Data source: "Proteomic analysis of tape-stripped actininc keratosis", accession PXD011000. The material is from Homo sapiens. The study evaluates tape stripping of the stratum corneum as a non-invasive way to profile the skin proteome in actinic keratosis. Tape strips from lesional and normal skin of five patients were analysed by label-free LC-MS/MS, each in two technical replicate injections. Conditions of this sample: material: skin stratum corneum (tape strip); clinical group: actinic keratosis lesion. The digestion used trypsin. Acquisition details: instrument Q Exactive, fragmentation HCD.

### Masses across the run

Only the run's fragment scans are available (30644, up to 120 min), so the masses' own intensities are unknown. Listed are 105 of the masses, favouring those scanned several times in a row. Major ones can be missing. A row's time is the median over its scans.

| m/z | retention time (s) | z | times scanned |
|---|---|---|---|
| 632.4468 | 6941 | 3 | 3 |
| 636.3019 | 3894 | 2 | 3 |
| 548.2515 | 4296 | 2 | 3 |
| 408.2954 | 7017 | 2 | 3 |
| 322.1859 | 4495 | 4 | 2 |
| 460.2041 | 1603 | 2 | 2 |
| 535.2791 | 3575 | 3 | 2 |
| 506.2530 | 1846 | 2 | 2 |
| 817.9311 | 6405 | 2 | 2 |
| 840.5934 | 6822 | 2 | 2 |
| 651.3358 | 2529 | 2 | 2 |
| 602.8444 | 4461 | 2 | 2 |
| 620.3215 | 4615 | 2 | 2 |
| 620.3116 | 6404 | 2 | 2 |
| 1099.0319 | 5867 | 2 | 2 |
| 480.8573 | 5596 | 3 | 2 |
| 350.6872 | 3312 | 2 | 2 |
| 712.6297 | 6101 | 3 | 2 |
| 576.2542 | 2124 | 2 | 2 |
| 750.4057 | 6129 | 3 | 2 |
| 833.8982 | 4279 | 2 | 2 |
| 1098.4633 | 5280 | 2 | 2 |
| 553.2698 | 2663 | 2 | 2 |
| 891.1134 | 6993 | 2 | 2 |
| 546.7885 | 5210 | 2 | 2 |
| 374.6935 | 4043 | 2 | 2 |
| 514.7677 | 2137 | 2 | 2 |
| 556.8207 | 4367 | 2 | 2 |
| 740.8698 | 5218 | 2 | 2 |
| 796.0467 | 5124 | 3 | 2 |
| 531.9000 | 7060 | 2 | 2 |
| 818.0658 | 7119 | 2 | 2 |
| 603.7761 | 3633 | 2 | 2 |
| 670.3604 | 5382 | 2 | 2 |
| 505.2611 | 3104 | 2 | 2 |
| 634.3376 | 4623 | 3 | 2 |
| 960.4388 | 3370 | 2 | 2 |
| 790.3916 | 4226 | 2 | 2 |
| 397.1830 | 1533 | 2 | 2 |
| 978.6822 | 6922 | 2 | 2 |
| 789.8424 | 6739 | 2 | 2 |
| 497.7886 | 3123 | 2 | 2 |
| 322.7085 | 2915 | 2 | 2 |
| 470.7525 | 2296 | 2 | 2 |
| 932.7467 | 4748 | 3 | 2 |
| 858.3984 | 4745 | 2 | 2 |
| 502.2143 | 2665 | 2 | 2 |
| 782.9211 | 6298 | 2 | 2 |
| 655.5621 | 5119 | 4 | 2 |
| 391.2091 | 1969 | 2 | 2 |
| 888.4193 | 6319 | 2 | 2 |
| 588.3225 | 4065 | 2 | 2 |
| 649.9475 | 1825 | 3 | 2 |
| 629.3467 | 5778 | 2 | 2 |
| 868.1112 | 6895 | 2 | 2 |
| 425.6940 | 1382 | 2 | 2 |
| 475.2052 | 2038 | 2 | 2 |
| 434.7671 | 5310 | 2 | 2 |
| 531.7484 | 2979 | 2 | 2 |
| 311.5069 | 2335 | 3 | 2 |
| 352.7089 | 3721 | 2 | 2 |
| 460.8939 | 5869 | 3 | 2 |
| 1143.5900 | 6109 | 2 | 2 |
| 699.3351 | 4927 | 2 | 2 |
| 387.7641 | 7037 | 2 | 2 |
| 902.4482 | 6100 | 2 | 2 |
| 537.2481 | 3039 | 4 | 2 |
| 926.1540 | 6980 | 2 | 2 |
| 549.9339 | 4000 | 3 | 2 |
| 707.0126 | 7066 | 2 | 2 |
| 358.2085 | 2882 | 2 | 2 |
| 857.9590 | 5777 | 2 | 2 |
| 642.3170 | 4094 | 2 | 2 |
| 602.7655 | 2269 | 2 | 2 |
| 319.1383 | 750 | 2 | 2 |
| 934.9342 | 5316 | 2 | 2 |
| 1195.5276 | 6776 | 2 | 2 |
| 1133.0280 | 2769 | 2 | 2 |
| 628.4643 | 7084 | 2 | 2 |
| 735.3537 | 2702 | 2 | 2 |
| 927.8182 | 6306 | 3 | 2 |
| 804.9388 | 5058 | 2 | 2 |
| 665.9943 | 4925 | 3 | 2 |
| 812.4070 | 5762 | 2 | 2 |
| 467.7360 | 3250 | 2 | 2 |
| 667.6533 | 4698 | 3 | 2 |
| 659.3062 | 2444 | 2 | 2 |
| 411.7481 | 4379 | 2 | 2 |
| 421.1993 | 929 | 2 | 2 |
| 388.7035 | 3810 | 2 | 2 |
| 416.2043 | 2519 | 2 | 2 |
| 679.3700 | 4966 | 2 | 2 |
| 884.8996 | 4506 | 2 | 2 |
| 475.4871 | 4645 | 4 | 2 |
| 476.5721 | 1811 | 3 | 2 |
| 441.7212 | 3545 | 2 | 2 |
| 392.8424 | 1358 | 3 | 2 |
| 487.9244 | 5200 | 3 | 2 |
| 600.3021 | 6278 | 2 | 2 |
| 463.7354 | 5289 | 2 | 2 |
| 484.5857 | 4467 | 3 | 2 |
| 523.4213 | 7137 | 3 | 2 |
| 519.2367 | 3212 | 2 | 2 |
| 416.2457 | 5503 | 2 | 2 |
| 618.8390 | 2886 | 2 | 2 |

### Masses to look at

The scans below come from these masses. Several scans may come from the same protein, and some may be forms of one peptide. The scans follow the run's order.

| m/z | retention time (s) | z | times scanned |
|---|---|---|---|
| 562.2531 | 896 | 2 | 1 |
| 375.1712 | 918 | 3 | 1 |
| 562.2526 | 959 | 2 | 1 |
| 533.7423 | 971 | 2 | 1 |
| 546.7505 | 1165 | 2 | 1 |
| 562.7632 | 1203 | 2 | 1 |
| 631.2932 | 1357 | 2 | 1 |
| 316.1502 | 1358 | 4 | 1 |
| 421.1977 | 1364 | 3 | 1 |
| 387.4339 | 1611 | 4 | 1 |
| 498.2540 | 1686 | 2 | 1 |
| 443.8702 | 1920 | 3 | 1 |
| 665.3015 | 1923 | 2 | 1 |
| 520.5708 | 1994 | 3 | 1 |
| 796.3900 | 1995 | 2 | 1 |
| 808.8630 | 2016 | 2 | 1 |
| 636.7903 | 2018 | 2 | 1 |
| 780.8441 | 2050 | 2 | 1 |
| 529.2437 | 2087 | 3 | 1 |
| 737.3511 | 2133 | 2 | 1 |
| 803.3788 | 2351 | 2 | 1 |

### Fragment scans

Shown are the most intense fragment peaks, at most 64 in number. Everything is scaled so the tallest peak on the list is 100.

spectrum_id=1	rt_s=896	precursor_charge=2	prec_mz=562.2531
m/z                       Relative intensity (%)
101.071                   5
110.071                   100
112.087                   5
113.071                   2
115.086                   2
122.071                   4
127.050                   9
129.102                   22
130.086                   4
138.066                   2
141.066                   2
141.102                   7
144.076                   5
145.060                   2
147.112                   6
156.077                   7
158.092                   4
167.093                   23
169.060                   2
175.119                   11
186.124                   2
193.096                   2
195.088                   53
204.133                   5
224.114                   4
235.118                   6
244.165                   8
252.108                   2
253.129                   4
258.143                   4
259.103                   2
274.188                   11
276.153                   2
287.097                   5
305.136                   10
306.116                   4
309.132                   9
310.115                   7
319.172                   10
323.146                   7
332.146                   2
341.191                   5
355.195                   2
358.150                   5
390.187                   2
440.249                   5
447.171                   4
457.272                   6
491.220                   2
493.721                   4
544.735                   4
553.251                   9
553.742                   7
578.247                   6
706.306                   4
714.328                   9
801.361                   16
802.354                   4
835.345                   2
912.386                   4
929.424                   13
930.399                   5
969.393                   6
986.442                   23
Marked peaks:
  101.07 imm. Q
  110.07 imm. H
  112.09 imm. R-NH3
  127.05 int SG-H2O
  145.06 int SG
  158.09 y1-NH3
  167.09 a2
  175.12 y1
  195.09 b2
  224.11 int GH[+57.0215]-CO
  252.11 int GH[+57.0215]
  305.14 b3-H2O
  306.12 b3-NH3
  309.13 int GH[+57.0215]G
  323.15 b3
  493.72 y10^2
  553.25 p-H2O^2
  553.74 p-NH3^2
  714.33 y7
  801.36 y8
  912.39 y9-NH3
  929.42 y9
  986.44 y10
Candidate: HGQSGSSGH[+57.0215]GR, 60%

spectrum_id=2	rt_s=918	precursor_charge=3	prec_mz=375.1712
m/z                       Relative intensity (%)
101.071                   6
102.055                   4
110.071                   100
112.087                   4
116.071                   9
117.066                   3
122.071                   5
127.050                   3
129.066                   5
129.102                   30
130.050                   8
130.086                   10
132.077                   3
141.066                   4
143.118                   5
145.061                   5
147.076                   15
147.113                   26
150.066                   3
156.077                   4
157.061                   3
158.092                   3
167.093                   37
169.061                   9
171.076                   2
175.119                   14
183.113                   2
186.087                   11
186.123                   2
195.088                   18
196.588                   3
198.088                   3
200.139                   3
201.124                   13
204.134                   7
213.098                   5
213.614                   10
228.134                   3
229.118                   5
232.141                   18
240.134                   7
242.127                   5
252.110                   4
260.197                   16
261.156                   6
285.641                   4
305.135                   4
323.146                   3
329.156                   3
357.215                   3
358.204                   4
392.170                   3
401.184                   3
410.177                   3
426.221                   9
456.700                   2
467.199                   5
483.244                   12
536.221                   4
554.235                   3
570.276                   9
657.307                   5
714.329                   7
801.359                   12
Marked peaks:
  101.07 imm. Q
  110.07 imm. H
  112.09 imm. R-NH3
  117.07 int SG-CO
  127.05 int SG-H2O
  145.06 int SG
  158.09 y1-NH3
  167.09 a2
  175.12 y1
  186.09 int GQ
  195.09 b2
  196.59 b4-H2O^2
  213.61 y3^2
  232.14 y2
  242.13 y4^2
  252.11 int GH[+57.0215]
  285.64 y5^2
  305.14 b3-H2O
  323.15 b3
  329.16 y6^2
  392.17 b4-H2O
  401.18 y8^2
  410.18 b4
  426.22 y3
  456.70 y9-NH3^2
  467.20 b5
  483.24 y4
  536.22 b6-H2O
  554.24 b6
  570.28 y5
  657.31 y6
  714.33 y7
  801.36 y8
Candidate: HGQSGSSGH[+57.0215]GR, 90%

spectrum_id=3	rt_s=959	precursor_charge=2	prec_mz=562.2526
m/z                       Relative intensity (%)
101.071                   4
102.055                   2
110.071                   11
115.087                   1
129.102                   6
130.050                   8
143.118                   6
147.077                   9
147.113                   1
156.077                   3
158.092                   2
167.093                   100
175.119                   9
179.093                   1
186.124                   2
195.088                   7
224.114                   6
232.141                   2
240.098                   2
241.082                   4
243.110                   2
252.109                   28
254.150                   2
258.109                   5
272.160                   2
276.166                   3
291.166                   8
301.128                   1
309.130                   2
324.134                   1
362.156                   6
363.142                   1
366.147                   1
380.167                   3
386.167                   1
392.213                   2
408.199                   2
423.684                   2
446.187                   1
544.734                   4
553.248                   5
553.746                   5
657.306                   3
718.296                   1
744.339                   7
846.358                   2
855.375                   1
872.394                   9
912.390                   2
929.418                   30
Marked peaks:
  101.07 imm. Q
  110.07 imm. H
  158.09 y1-NH3
  167.09 a1
  175.12 y1
  195.09 int GH
  224.11 a2
  232.14 y2
  252.11 b2
  362.16 b3-H2O
  363.14 b3-NH3
  380.17 b3
  553.25 p-H2O^2
  553.75 p-H2O^2 iso1
  657.31 y7
  744.34 y8
  855.38 y9-NH3
  872.39 y9
  912.39 y10-NH3
  929.42 y10
Candidate: H[+57.0215]GQSGSSGHGR, 55%; [+57.0215]-HGQSGSSGHGR, 35%
These differ only in where the modification sits.

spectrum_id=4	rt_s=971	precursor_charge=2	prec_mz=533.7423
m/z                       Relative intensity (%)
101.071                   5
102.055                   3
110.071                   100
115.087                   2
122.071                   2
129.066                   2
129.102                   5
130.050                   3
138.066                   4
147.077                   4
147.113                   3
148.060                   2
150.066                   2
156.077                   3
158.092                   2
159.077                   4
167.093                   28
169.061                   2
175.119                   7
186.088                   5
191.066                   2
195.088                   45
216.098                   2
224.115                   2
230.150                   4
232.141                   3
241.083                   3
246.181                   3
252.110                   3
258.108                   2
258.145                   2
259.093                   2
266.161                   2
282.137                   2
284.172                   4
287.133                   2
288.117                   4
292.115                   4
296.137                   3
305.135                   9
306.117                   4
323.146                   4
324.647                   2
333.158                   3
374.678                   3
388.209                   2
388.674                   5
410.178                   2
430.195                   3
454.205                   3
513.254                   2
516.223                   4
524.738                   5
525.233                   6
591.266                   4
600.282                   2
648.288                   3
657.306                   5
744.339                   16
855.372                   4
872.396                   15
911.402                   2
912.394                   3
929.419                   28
Relative to scan 2, the neutral mass is about 57.02 Da lighter. Recurring here: that scan's b2, b3, b4, y1 and y2. Moved by the same mass: scan 2's y5 to 513.25, y6 to 600.28, y7 to 657.31, y8 to 744.34.
Marked peaks:
  101.07 imm. Q
  110.07 imm. H
  158.09 y1-NH3
  167.09 a2
  175.12 y1
  186.09 int GQ
  195.09 b2
  216.10 int QS
  232.14 y2
  252.11 int GHG
  305.14 b3-H2O
  306.12 b3-NH3
  323.15 b3
  410.18 b4
  513.25 y5
  524.74 p-H2O^2
  525.23 p-NH3^2
  600.28 y6
  657.31 y7
  744.34 y8
  855.37 y9-NH3
  872.40 y9
  911.40 y10-H2O
  912.39 y10-NH3
  929.42 y10
Candidate: HGQSGSSGHGR, 99%

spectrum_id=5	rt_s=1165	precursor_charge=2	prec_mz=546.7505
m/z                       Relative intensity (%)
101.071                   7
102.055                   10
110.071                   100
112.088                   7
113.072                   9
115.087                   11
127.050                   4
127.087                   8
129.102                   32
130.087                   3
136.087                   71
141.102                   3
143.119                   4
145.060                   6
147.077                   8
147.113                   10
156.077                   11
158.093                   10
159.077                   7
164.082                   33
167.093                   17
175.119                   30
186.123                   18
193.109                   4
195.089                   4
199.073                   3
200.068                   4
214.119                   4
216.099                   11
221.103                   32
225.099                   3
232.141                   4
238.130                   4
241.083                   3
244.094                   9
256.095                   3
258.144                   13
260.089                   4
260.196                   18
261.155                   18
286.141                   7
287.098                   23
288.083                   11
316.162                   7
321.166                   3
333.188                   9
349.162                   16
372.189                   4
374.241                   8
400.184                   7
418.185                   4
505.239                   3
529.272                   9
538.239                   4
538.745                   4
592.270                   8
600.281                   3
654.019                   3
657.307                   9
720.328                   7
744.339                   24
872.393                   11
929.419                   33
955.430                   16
Relative to scan 4, this peptide measures about 26.02 Da heavier. Shared peaks include that scan's y1, y2, y6, y7, y8, y9 and y10. Moved by the same mass: scan 4's b2 to 221.10, b3 to 349.16.
Marked peaks:
  101.07 imm. Q
  110.07 imm. H
  112.09 imm. R-NH3
  127.05 int SG-H2O
  136.09 a1
  145.06 int SG
  158.09 y1-NH3
  164.08 b1
  167.09 int GH-CO
  175.12 y1
  193.11 a2
  195.09 int GH
  216.10 int QS
  221.10 b2
  232.14 y2
  321.17 a3
  349.16 b3
  418.19 b4-H2O
  538.24 p-NH3^2
  538.75 p-NH3^2 iso1
  600.28 y6
  657.31 y7
  744.34 y8
  872.39 y9
  929.42 y10
Candidate: [+26.0157]-HGQSGSSGHGR, 90%

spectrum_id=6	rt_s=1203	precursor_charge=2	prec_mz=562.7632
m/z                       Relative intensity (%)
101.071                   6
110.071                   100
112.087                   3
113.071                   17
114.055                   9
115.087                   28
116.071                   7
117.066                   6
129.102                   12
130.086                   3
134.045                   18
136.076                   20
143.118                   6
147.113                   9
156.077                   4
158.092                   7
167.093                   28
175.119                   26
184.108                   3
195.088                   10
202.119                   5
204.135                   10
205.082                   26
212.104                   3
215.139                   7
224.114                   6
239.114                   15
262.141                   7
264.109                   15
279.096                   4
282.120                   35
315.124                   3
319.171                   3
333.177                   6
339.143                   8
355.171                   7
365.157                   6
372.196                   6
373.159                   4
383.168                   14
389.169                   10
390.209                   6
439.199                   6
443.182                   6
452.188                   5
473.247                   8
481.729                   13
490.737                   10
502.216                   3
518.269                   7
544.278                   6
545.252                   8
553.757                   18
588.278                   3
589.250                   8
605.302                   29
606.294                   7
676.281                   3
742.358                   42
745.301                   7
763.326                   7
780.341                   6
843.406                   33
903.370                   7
Marked peaks:
  101.07 imm. Q
  110.07 imm. H
  112.09 imm. R-NH3
  117.07 a2
  158.09 y1-NH3
  167.09 int GH-CO
  175.12 y1
  195.09 int GH
  239.11 int HT
  264.11 b3-H2O
  282.12 b3
  319.17 y3
  355.17 a4
  365.16 b4-H2O
  372.20 y4-H2O
  383.17 b4
  390.21 y4
  481.73 y9-H2O^2
  490.74 y9^2
  502.22 b5-H2O
  518.27 y5
  553.76 p-H2O^2
  588.28 y6-NH3
  589.25 b6-H2O
  605.30 y6
  742.36 y7
  843.41 y8
Candidate: SGHTHSQAGSR, 99%

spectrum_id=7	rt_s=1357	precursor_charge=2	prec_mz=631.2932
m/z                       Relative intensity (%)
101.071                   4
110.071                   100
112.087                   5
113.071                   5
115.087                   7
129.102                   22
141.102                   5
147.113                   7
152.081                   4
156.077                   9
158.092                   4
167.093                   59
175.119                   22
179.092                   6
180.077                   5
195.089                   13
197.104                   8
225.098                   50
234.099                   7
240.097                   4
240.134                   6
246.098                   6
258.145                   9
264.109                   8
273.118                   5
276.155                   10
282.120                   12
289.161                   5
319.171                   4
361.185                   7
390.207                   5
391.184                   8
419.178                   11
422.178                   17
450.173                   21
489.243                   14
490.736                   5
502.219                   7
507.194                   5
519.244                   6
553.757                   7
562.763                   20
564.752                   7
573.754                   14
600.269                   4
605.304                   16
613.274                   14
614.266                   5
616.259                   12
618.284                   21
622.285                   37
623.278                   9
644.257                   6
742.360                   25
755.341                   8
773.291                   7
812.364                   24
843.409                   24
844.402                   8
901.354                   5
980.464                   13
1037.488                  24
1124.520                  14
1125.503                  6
Against scan 6, this peptide measures about 137.06 Da heavier. Recurring here: that scan's y1, y3, y4, y6, y7, y8 and y9^2. Shifted by that mass: that scan's b3 to 419.18 (b4 here).
Marked peaks:
  101.07 imm. Q
  110.07 imm. H
  112.09 imm. R-NH3
  158.09 y1-NH3
  167.09 int GH-CO
  175.12 y1
  195.09 int GH
  197.10 a2
  225.10 b2
  264.11 b3-H2O
  282.12 b3
  319.17 y3
  390.21 y4
  391.18 a4
  419.18 b4
  490.74 y9^2
  502.22 b5-H2O
  519.24 y10^2
  553.76 y11-H2O^2
  562.76 y11^2
  605.30 y6
  622.29 p-H2O^2
  742.36 y7
  843.41 y8
  980.46 y9
  1037.49 y10
  1124.52 y11
Candidate: HSGHTHSQAGSR, 99%

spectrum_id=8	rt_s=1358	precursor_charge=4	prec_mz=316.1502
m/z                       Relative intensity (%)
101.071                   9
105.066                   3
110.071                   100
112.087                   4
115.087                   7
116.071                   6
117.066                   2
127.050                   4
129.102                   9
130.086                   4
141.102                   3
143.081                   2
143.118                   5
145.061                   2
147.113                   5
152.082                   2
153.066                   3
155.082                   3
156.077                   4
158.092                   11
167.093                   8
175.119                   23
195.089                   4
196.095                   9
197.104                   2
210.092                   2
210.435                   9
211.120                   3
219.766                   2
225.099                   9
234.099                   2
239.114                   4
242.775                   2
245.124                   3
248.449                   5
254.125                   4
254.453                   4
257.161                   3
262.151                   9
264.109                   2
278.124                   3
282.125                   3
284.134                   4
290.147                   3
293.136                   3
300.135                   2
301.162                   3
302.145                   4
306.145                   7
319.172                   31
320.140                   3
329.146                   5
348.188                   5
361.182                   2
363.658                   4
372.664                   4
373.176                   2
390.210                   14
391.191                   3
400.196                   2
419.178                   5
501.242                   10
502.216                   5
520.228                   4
Same neutral mass as scan 7, at another charge and at about the same time. The peaks in common include that scan's b2, b4, y1, y3 and y4.
Marked peaks:
  101.07 imm. Q
  110.07 imm. H
  112.09 imm. R-NH3
  117.07 int SG-CO
  127.05 int SG-H2O
  145.06 int SG
  158.09 y1-NH3
  167.09 int GH-CO
  175.12 y1
  195.09 int GH
  197.10 a2
  210.09 b4^2
  211.12 int HT-CO
  219.77 b6^3
  225.10 b2
  239.11 int HT
  245.12 y2-NH3
  254.13 a3
  262.15 y2
  264.11 b3-H2O
  301.16 y3-H2O
  302.15 y3-NH3
  319.17 y3
  320.14 b6-H2O^2
  329.15 b6^2
  363.66 b7-H2O^2
  372.66 b7^2
  390.21 y4
  419.18 b4
  501.24 y5-NH3
  502.22 b5-H2O
  520.23 b5
Candidate: HSGHTHSQAGSR, 99%

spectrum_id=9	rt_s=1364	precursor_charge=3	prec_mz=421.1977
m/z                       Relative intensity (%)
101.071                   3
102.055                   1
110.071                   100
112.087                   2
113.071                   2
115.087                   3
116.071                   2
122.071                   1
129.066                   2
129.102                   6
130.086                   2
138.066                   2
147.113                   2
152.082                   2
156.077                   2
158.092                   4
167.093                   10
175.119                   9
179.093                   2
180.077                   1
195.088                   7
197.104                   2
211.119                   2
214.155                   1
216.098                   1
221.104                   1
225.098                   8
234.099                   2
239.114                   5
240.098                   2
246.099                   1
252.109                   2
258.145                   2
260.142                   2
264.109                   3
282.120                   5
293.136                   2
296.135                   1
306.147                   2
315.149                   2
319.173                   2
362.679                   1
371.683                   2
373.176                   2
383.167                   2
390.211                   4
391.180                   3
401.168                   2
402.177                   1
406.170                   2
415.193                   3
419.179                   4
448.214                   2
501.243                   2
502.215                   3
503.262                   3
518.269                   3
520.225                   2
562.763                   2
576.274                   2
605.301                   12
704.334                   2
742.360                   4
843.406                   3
The same neutral mass as scan 8, in a different charge state and at about the same time. The peaks in common include scan 8's b2, b4, b5, y1, y3 and y4.
Marked peaks:
  101.07 imm. Q
  110.07 imm. H
  112.09 imm. R-NH3
  129.07 int AG
  158.09 y1-NH3
  167.09 int GH-CO
  175.12 y1
  195.09 int GH
  197.10 a2
  211.12 int HT-CO
  216.10 int SQ
  221.10 int HT-H2O
  225.10 b2
  239.11 int HT
  264.11 b3-H2O
  282.12 b3
  296.14 int GHT
  319.17 y3
  362.68 y7-H2O^2
  371.68 y7^2
  383.17 int SGHT
  390.21 y4
  401.17 b4-H2O
  415.19 p-H2O^3
  419.18 b4
  501.24 y5-NH3
  502.22 b5-H2O
  518.27 y5
  520.23 b5
  562.76 y11^2
  605.30 y6
  742.36 y7
  843.41 y8
Candidate: HSGHTHSQAGSR, 99%

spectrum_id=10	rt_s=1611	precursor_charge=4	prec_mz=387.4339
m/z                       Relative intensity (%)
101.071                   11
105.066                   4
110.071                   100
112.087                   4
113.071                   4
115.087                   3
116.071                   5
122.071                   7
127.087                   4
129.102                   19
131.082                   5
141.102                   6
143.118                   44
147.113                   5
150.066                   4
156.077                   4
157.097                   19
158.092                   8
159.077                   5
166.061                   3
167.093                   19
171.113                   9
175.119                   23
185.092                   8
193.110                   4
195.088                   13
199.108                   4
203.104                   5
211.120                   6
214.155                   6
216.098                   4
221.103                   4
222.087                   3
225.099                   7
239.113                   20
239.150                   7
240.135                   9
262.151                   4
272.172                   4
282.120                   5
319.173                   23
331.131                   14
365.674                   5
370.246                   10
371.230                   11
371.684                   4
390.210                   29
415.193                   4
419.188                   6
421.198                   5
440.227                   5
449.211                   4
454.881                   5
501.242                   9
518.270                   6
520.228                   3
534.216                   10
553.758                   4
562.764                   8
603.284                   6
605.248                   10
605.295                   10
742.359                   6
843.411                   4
Compared with scan 7, this peptide measures about 285.13 Da heavier. Shared peaks include that scan's y1, y3, y4, y6, y7, y8 and y11^2.
Marked peaks:
  101.07 imm. Q
  110.07 imm. H
  112.09 imm. R-NH3
  157.10 a2
  158.09 y1-NH3
  167.09 int GH-CO
  171.11 int PT-CO
  175.12 y1
  185.09 b2
  195.09 int GH
  199.11 int PT
  211.12 int TH-CO
  216.10 int SQ
  221.10 int TH-H2O
  225.10 int HS
  239.11 int TH
  262.15 y2
  282.12 int HSG
  319.17 y3
  365.67 y14^4
  371.68 y7^2
  390.21 y4
  421.20 y12^3
  454.88 y13^3
  501.24 y5-NH3
  518.27 y5
  553.76 y11-H2O^2
  562.76 y11^2
  605.30 y6
  742.36 y7
  843.41 y8
Candidate: SPTHSGHTHSQAGSR, 99%

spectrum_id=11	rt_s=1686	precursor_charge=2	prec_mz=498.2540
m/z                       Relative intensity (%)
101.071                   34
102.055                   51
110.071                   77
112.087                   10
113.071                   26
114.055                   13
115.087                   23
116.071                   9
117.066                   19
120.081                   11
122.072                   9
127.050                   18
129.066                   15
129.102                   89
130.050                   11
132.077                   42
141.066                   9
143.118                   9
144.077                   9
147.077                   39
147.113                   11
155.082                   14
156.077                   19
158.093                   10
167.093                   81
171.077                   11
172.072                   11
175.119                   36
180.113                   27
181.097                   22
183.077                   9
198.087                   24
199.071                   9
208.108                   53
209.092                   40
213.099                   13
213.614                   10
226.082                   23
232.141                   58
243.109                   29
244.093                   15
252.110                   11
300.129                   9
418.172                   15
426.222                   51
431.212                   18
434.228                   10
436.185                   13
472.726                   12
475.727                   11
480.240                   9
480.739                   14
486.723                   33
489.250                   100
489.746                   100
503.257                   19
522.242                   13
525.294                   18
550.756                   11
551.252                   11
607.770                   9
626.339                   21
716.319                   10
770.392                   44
Marked peaks:
  101.07 a1
  110.07 imm. H
  112.09 imm. R-NH3
  155.08 int PG
  158.09 y1-NH3
  175.12 y1
  208.11 b2-H2O
  209.09 b2-NH3
  232.14 y2
  252.11 int H[+57.0215]G
  426.22 y3
  434.23 y8^2
  489.25 p-H2O^2
  489.75 p-NH3^2
  525.29 y4
  626.34 y5
  770.39 y7
Candidate: QPGSTVH[+57.0215]GR, 90%

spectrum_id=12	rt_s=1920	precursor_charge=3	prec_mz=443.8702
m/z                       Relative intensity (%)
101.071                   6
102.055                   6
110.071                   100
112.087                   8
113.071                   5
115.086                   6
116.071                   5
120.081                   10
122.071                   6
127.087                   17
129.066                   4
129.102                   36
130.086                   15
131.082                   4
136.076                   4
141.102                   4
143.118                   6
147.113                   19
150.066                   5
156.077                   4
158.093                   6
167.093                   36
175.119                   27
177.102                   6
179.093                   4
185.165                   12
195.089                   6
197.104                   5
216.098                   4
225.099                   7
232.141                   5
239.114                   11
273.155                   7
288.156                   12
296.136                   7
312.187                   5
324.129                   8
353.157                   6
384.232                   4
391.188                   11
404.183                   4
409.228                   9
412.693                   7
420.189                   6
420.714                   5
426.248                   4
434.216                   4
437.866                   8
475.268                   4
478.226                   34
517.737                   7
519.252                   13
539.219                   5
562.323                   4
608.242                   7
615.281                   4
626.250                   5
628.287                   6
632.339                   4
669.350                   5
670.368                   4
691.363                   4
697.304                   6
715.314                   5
Marked peaks:
  101.07 a1
  102.06 imm. E
  110.07 imm. H
  112.09 imm. R-NH3
  120.08 imm. F
  129.07 b1
  158.09 y1-NH3
  175.12 y1
  216.10 b2
  353.16 b3
  391.19 y3
  437.87 p-H2O^3
  478.23 y4
  615.28 y5
  628.29 b5
  697.30 b6-H2O
  715.31 b6
Candidate: [+57.0215]-ASHFQSHSSER, 60%; ASH[+57.0215]FQSHSSER, 10%
These differ only in where the modification sits.

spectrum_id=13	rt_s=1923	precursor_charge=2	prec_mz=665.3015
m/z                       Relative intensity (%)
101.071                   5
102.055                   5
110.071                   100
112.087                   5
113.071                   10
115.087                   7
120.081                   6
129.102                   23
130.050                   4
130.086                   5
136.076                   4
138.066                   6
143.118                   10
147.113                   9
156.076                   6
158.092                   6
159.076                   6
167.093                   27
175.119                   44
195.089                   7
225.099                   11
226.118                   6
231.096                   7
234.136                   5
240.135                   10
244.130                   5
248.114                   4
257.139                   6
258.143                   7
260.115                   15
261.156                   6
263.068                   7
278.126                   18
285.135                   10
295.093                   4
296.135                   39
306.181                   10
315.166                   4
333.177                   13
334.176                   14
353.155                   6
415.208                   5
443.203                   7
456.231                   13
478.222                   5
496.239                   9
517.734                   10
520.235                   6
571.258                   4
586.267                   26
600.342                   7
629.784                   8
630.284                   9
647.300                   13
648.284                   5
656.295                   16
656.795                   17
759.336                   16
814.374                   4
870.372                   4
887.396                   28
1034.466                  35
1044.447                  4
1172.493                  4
Marked peaks:
  101.07 imm. Q
  102.06 imm. E
  110.07 imm. H
  112.09 imm. R-NH3
  120.08 imm. F
  158.09 y1-NH3
  159.08 b2
  175.12 y1
  225.10 int SH
  257.14 int HF-CO
  278.13 b3-H2O
  285.14 int HF
  296.14 b3
  415.21 a4
  443.20 b4
  478.22 y4
  517.73 y8^2
  571.26 b5
  586.27 y9^2
  629.78 y10^2
  630.28 y10^2 iso1
  656.30 p-H2O^2
  656.80 p-H2O^2 iso1
  759.34 y6
  870.37 y7-NH3
  887.40 y7
  1034.47 y8
Candidate: ASHFQSH[+57.0215]SSER, 70%

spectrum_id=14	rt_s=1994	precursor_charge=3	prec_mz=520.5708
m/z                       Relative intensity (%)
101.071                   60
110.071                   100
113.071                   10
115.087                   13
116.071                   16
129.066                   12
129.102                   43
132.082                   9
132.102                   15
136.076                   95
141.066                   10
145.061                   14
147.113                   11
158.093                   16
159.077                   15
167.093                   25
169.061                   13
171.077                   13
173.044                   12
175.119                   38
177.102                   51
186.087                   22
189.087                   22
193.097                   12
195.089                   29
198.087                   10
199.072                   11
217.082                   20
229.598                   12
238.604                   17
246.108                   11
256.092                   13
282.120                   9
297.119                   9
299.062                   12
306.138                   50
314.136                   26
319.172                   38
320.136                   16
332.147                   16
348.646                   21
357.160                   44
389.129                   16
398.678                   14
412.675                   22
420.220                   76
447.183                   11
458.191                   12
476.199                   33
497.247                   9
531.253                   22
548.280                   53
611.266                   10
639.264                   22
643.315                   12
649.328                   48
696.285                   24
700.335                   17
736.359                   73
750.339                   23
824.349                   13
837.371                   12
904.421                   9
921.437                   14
Marked peaks:
  101.07 imm. Q
  110.07 imm. H
  136.08 imm. Y
  141.07 int TG-H2O
  145.06 int SG
  158.09 y1-NH3
  159.08 int TG
  167.09 a2
  171.08 int ST-H2O
  175.12 y1
  186.09 int GQ
  189.09 int ST
  195.09 b2
  229.60 b5-H2O^2
  238.60 b5^2
  246.11 int TGS
  282.12 int GHS
  314.14 b3-H2O
  319.17 y3
  320.14 b6^2
  332.15 b3
  348.65 b7^2
  412.68 b8^2
  420.22 y4
  447.18 b9-H2O^2
  458.19 b5-H2O
  476.20 b5
  531.25 y5-NH3
  548.28 y5
  611.27 a6
  639.26 b6
  649.33 y6
  696.29 b7
  736.36 y7
  824.35 b8
  904.42 y9-NH3
  921.44 y9
Candidate: HGHSGYGQSTQTGSR, 99%

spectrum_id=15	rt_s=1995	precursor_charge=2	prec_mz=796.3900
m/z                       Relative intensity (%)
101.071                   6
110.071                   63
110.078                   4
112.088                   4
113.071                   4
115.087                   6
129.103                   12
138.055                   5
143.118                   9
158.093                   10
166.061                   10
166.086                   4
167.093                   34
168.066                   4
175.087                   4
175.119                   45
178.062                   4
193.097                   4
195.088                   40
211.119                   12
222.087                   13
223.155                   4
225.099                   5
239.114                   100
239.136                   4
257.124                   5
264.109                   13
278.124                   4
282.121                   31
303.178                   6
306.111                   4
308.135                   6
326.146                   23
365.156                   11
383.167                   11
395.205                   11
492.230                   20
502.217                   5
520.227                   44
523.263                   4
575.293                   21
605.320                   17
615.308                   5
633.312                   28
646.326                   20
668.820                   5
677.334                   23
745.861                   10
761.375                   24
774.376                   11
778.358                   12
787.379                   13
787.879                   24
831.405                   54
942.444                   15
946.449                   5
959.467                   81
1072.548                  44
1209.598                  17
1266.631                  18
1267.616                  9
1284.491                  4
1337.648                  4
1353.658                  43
Marked peaks:
  101.07 imm. Q
  110.07 imm. H
  112.09 imm. R-NH3
  158.09 y1-NH3
  167.09 int GH-CO
  175.12 y1
  195.09 int GH
  211.12 a2
  225.10 int HS
  239.11 b2
  257.12 int QQ
  264.11 int HSG-H2O
  282.12 int HSG
  303.18 y2
  308.14 b3-H2O
  326.15 b3
  365.16 b4-H2O
  383.17 b4
  395.21 int SGHI
  492.23 a5
  502.22 b5-H2O
  520.23 b5
  575.29 y5
  633.31 b6
  646.33 y6
  668.82 y13-NH3^2
  677.33 y13^2
  745.86 y14^2
  761.38 b7
  787.38 p-H2O^2
  787.88 p-NH3^2
  831.41 y8
  942.44 y9-NH3
  946.45 b9
  959.47 y9
  1072.55 y10
  1209.60 y11
  1266.63 y12
  1353.66 y13
Candidate: THSGHIQGQAGSQQR, 99%

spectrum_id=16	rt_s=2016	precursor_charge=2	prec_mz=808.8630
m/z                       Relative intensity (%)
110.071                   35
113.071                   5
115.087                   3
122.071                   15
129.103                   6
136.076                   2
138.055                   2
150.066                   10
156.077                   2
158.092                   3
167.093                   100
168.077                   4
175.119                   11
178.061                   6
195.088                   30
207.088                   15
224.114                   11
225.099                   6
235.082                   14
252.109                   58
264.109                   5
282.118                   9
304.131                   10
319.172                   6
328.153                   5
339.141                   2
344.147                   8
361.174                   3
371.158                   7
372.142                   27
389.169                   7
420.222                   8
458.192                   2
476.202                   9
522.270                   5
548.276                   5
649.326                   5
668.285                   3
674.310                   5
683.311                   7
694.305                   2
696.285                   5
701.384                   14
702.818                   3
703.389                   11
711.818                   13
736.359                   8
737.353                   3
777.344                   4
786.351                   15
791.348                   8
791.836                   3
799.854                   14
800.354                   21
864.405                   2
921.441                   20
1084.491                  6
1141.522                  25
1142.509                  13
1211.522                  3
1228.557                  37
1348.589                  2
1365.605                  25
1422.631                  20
Relative to scan 14, this peptide measures about 57.02 Da heavier. Recurring here: scan 14's y1, y3, y4, y5, y6, y7 and y9. Shifted by that mass: scan 14's b2 to 252.11, b3 to 389.17, b6 to 696.29.
Marked peaks:
  110.07 imm. H
  136.08 imm. Y
  158.09 y1-NH3
  167.09 a1
  175.12 y1
  195.09 b1
  207.09 int HS-H2O
  224.11 a2
  225.10 int HS
  252.11 b2
  264.11 int GHS-H2O
  282.12 int GHS
  319.17 y3
  339.14 int GHSG
  361.17 a3
  371.16 b3-H2O
  389.17 b3
  420.22 y4
  458.19 b4-H2O
  476.20 b4
  548.28 y5
  649.33 y6
  668.29 a6
  674.31 y13-H2O^2
  683.31 y13^2
  696.29 b6
  702.82 y14-H2O^2
  711.82 y14^2
  736.36 y7
  799.85 p-H2O^2
  800.35 p-NH3^2
  864.41 y8
  921.44 y9
  1084.49 y10
  1141.52 y11
  1211.52 y12-NH3
  1228.56 y12
  1348.59 y13-NH3
  1365.61 y13
  1422.63 y14
Candidate: [+57.0215]-HGHSGYGQSTQTGSR, 65%; H[+57.0215]GHSGYGQSTQTGSR, 25%
These differ only in where the modification sits.

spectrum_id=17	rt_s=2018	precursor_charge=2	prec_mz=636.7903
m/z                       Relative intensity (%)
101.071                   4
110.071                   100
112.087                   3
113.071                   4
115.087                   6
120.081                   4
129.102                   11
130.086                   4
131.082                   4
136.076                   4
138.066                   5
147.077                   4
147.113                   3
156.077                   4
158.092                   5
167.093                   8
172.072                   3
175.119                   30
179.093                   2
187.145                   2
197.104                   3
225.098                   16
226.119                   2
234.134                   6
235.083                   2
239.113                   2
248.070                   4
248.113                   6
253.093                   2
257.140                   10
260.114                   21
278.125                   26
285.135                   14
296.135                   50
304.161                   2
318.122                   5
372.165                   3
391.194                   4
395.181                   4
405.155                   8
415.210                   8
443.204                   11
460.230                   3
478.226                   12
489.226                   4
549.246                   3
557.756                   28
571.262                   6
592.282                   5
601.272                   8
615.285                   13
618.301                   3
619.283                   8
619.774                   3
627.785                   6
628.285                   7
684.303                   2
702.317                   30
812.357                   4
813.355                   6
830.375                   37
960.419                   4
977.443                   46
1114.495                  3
Marked peaks:
  101.07 imm. Q
  110.07 imm. H
  112.09 imm. R-NH3
  120.08 imm. F
  131.08 a2
  158.09 y1-NH3
  175.12 y1
  197.10 int SH-CO
  225.10 int SH
  257.14 int HF-CO
  278.13 b3-H2O
  285.14 int HF
  296.14 b3
  304.16 y2
  372.17 int SHF
  391.19 y3
  415.21 a4
  443.20 b4
  478.23 y4
  489.23 y8^2
  549.25 y9-NH3^2
  557.76 y9^2
  571.26 b5
  601.27 y10^2
  615.29 y5
  627.79 p-H2O^2
  628.29 p-H2O^2 iso1
  684.30 y6-H2O
  702.32 y6
  812.36 y7-H2O
  813.36 y7-NH3
  830.38 y7
  960.42 y8-NH3
  977.44 y8
  1114.50 y9
Candidate: ASHFQSHSSER, 99%

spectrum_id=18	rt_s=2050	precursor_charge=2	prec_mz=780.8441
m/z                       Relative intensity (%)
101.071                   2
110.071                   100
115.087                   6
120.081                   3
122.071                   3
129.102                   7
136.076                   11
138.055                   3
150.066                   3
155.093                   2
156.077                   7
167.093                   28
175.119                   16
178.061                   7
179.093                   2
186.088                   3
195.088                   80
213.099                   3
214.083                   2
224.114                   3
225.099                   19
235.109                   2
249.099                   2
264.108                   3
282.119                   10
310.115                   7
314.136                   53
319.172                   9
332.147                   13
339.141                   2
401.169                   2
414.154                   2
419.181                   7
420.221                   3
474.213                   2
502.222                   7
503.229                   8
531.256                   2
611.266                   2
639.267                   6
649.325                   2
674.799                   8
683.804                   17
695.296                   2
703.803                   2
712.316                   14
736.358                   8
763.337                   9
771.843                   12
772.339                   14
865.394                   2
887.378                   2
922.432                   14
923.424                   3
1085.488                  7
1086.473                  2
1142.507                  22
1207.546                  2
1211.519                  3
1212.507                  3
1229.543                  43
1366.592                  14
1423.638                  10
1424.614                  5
Against scan 14, this peptide measures about 0.98 Da heavier. The peaks in common include that scan's b2, b3, b6, y1, y3, y4, y6 and y7. Moved by the same mass: scan 14's y9 to 922.43.
Marked peaks:
  101.07 imm. Q
  110.07 imm. H
  136.08 imm. Y
  167.09 a2
  175.12 y1
  195.09 b2
  225.10 int HS
  264.11 int GHS-H2O
  282.12 int GHS
  314.14 b3-H2O
  319.17 y3
  332.15 b3
  339.14 int GHSG
  401.17 b4-H2O
  419.18 b4
  420.22 y4
  531.26 y5-NH3
  611.27 a6
  639.27 b6
  649.33 y6
  674.80 y13-H2O^2
  683.80 y13^2
  703.80 y14-NH3^2
  712.32 y14^2
  736.36 y7
  771.84 p-H2O^2
  772.34 p-NH3^2
  865.39 y8
  922.43 y9
  1085.49 y10
  1142.51 y11
  1211.52 y12-H2O
  1212.51 y12-NH3
  1229.54 y12
  1366.59 y13
  1423.64 y14
Candidate: HGHSGYGQ[+0.9840]STQTGSR, 99%

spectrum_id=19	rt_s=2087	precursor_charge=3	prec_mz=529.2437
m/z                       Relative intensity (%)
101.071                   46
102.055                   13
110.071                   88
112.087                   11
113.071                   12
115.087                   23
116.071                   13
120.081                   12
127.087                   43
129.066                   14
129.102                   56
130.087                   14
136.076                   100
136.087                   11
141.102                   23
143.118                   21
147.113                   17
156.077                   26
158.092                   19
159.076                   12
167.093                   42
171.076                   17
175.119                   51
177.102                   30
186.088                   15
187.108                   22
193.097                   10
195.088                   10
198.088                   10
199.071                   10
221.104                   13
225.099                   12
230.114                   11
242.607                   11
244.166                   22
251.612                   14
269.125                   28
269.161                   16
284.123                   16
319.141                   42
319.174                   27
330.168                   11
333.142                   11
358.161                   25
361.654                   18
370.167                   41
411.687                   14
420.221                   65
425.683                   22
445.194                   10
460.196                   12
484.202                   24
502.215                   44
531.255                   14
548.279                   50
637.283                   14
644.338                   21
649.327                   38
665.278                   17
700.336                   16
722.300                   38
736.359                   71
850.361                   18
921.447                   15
Against scan 14, this peptide measures about 26.02 Da heavier. Shared peaks include that scan's y1, y3, y4, y5, y6, y7 and y9. Shifted by that mass, divided by the ion's charge: scan 14's b2 to 221.10, b3 to 358.16, b5 to 502.22, b5^2 to 251.61, b6 to 665.28.
Marked peaks:
  101.07 imm. Q
  110.07 imm. H
  112.09 imm. R-NH3
  136.08 imm. Y
  136.09 a1
  158.09 y1-NH3
  159.08 int TG
  167.09 int GH-CO
  175.12 y1
  186.09 int GQ
  195.09 int GH
  221.10 b2
  225.10 int HS
  230.11 int TQ
  242.61 b5-H2O^2
  251.61 b5^2
  319.17 y3
  330.17 a3
  333.14 b6^2
  358.16 b3
  361.65 b7^2
  420.22 y4
  425.68 b8^2
  445.19 b4
  460.20 b9-H2O^2
  484.20 b5-H2O
  502.22 b5
  531.26 y5-NH3
  548.28 y5
  637.28 a6
  649.33 y6
  665.28 b6
  722.30 b7
  736.36 y7
  850.36 b8
  921.45 y9
Candidate: [+26.0157]-HGHSGYGQSTQTGSR, 90%

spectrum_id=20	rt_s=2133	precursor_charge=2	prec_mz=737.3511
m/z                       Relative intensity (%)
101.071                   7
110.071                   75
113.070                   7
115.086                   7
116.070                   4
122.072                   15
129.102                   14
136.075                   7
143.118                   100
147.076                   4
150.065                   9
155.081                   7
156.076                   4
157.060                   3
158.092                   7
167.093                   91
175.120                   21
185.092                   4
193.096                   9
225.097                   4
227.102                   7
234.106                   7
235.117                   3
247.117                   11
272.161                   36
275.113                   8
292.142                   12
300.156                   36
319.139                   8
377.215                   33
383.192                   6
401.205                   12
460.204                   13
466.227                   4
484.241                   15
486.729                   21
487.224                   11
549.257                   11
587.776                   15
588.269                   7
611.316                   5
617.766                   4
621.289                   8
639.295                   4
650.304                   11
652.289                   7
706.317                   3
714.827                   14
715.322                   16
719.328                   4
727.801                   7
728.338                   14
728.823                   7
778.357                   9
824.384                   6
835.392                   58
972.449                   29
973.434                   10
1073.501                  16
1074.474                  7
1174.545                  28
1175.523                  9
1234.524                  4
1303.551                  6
Marked peaks:
  101.07 imm. Q
  110.07 imm. H
  143.12 a1
  158.09 y1-NH3
  175.12 y1
  272.16 a2
  300.16 b2
  377.22 y3
  383.19 b3-H2O
  401.21 b3
  484.24 b4-H2O
  486.73 y9^2
  549.26 y5
  587.78 y11^2
  621.29 b5-H2O
  650.30 y6
  652.29 y12^2
  728.34 p-H2O^2
  728.82 p-NH3^2
  778.36 y7
  824.38 b7
  835.39 y8
  972.45 y9
  1073.50 y10
  1174.55 y11
Candidate: [+57.0215]-LETTHGQTGDTTR, 80%; LE[+57.0215]TTHGQTGDTTR, 5%
These differ only in where the modification sits.

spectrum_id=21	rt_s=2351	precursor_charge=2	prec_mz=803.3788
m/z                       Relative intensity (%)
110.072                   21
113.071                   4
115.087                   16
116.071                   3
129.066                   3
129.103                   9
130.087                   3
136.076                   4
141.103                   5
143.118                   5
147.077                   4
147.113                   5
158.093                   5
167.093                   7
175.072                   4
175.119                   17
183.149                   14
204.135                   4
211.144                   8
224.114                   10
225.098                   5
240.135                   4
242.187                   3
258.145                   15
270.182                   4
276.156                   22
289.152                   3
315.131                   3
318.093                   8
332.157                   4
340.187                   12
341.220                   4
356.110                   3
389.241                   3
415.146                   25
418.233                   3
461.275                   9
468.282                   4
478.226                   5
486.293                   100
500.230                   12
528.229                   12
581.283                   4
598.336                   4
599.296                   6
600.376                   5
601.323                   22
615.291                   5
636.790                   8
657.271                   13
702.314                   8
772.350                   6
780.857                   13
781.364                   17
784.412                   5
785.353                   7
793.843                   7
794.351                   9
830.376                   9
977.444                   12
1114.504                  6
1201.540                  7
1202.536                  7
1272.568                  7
Marked peaks:
  110.07 imm. H
  147.08 a2
  158.09 y1-NH3
  175.07 b2
  175.12 y1
  478.23 y4
  615.29 y5
  636.79 y11^2
  702.31 y6
  830.38 y7
  977.44 y8
  1114.50 y9
  1201.54 y10
  1202.54 y10 iso1
  1272.57 y11
Candidate: SSRASHFQSHSSER isolated at M+3, 99%

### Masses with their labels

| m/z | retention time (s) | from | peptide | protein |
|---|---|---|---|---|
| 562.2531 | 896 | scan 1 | HGQSGSSGH[+57.0215]GR (uncertain) | FLG2, if the peptide is right |
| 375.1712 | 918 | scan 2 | HGQSGSSGH[+57.0215]GR | FLG2 |
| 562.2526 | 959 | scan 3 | H[+57.0215]GQSGSSGHGR (site uncertain) | FLG2 |
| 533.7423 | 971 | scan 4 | HGQSGSSGHGR | FLG2 |
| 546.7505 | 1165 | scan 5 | [+26.0157]-HGQSGSSGHGR | FLG2 |
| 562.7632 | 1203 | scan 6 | SGHTHSQAGSR | FLG2 |
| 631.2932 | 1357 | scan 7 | HSGHTHSQAGSR | FLG2 |
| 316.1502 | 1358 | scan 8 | HSGHTHSQAGSR | FLG2 |
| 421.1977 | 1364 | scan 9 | HSGHTHSQAGSR | FLG2 |
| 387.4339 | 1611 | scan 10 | SPTHSGHTHSQAGSR | FLG2 |
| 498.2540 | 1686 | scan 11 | QPGSTVH[+57.0215]GR | FLG2 |
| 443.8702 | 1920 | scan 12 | [+57.0215]-ASHFQSHSSER (uncertain) | FLG2, if the peptide is right |
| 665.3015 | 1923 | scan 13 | ASHFQSH[+57.0215]SSER (uncertain) | FLG2, if the peptide is right |
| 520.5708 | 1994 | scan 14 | HGHSGYGQSTQTGSR | FLG2 |
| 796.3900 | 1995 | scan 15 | THSGHIQGQAGSQQR | FLG2 |
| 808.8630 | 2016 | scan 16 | [+57.0215]-HGHSGYGQSTQTGSR (site uncertain) | FLG2 |
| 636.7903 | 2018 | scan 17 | ASHFQSHSSER | FLG2 |
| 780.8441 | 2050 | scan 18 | HGHSGYGQ[+0.9840]STQTGSR | FLG2 |
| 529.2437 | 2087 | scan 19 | [+26.0157]-HGHSGYGQSTQTGSR | FLG2 |
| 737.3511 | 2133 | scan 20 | [+57.0215]-LETTHGQTGDTTR (site uncertain) | FLG2 |
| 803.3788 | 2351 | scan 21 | SSRASHFQSHSSER isolated at M+3 | FLG2 |

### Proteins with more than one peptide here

- Scans 2, 3, 4, 5, 6, 7, 8, 9, 10, 11, 14, 15, 16, 17, 18, 19, 20 and 21: 10 peptides of Filaggrin-2 (FLG2, Q5D862). These scans cover residues 2193-2218 and 2270-2335 of its 2391 residues. Scans 1, 12 and 13 may belong here too.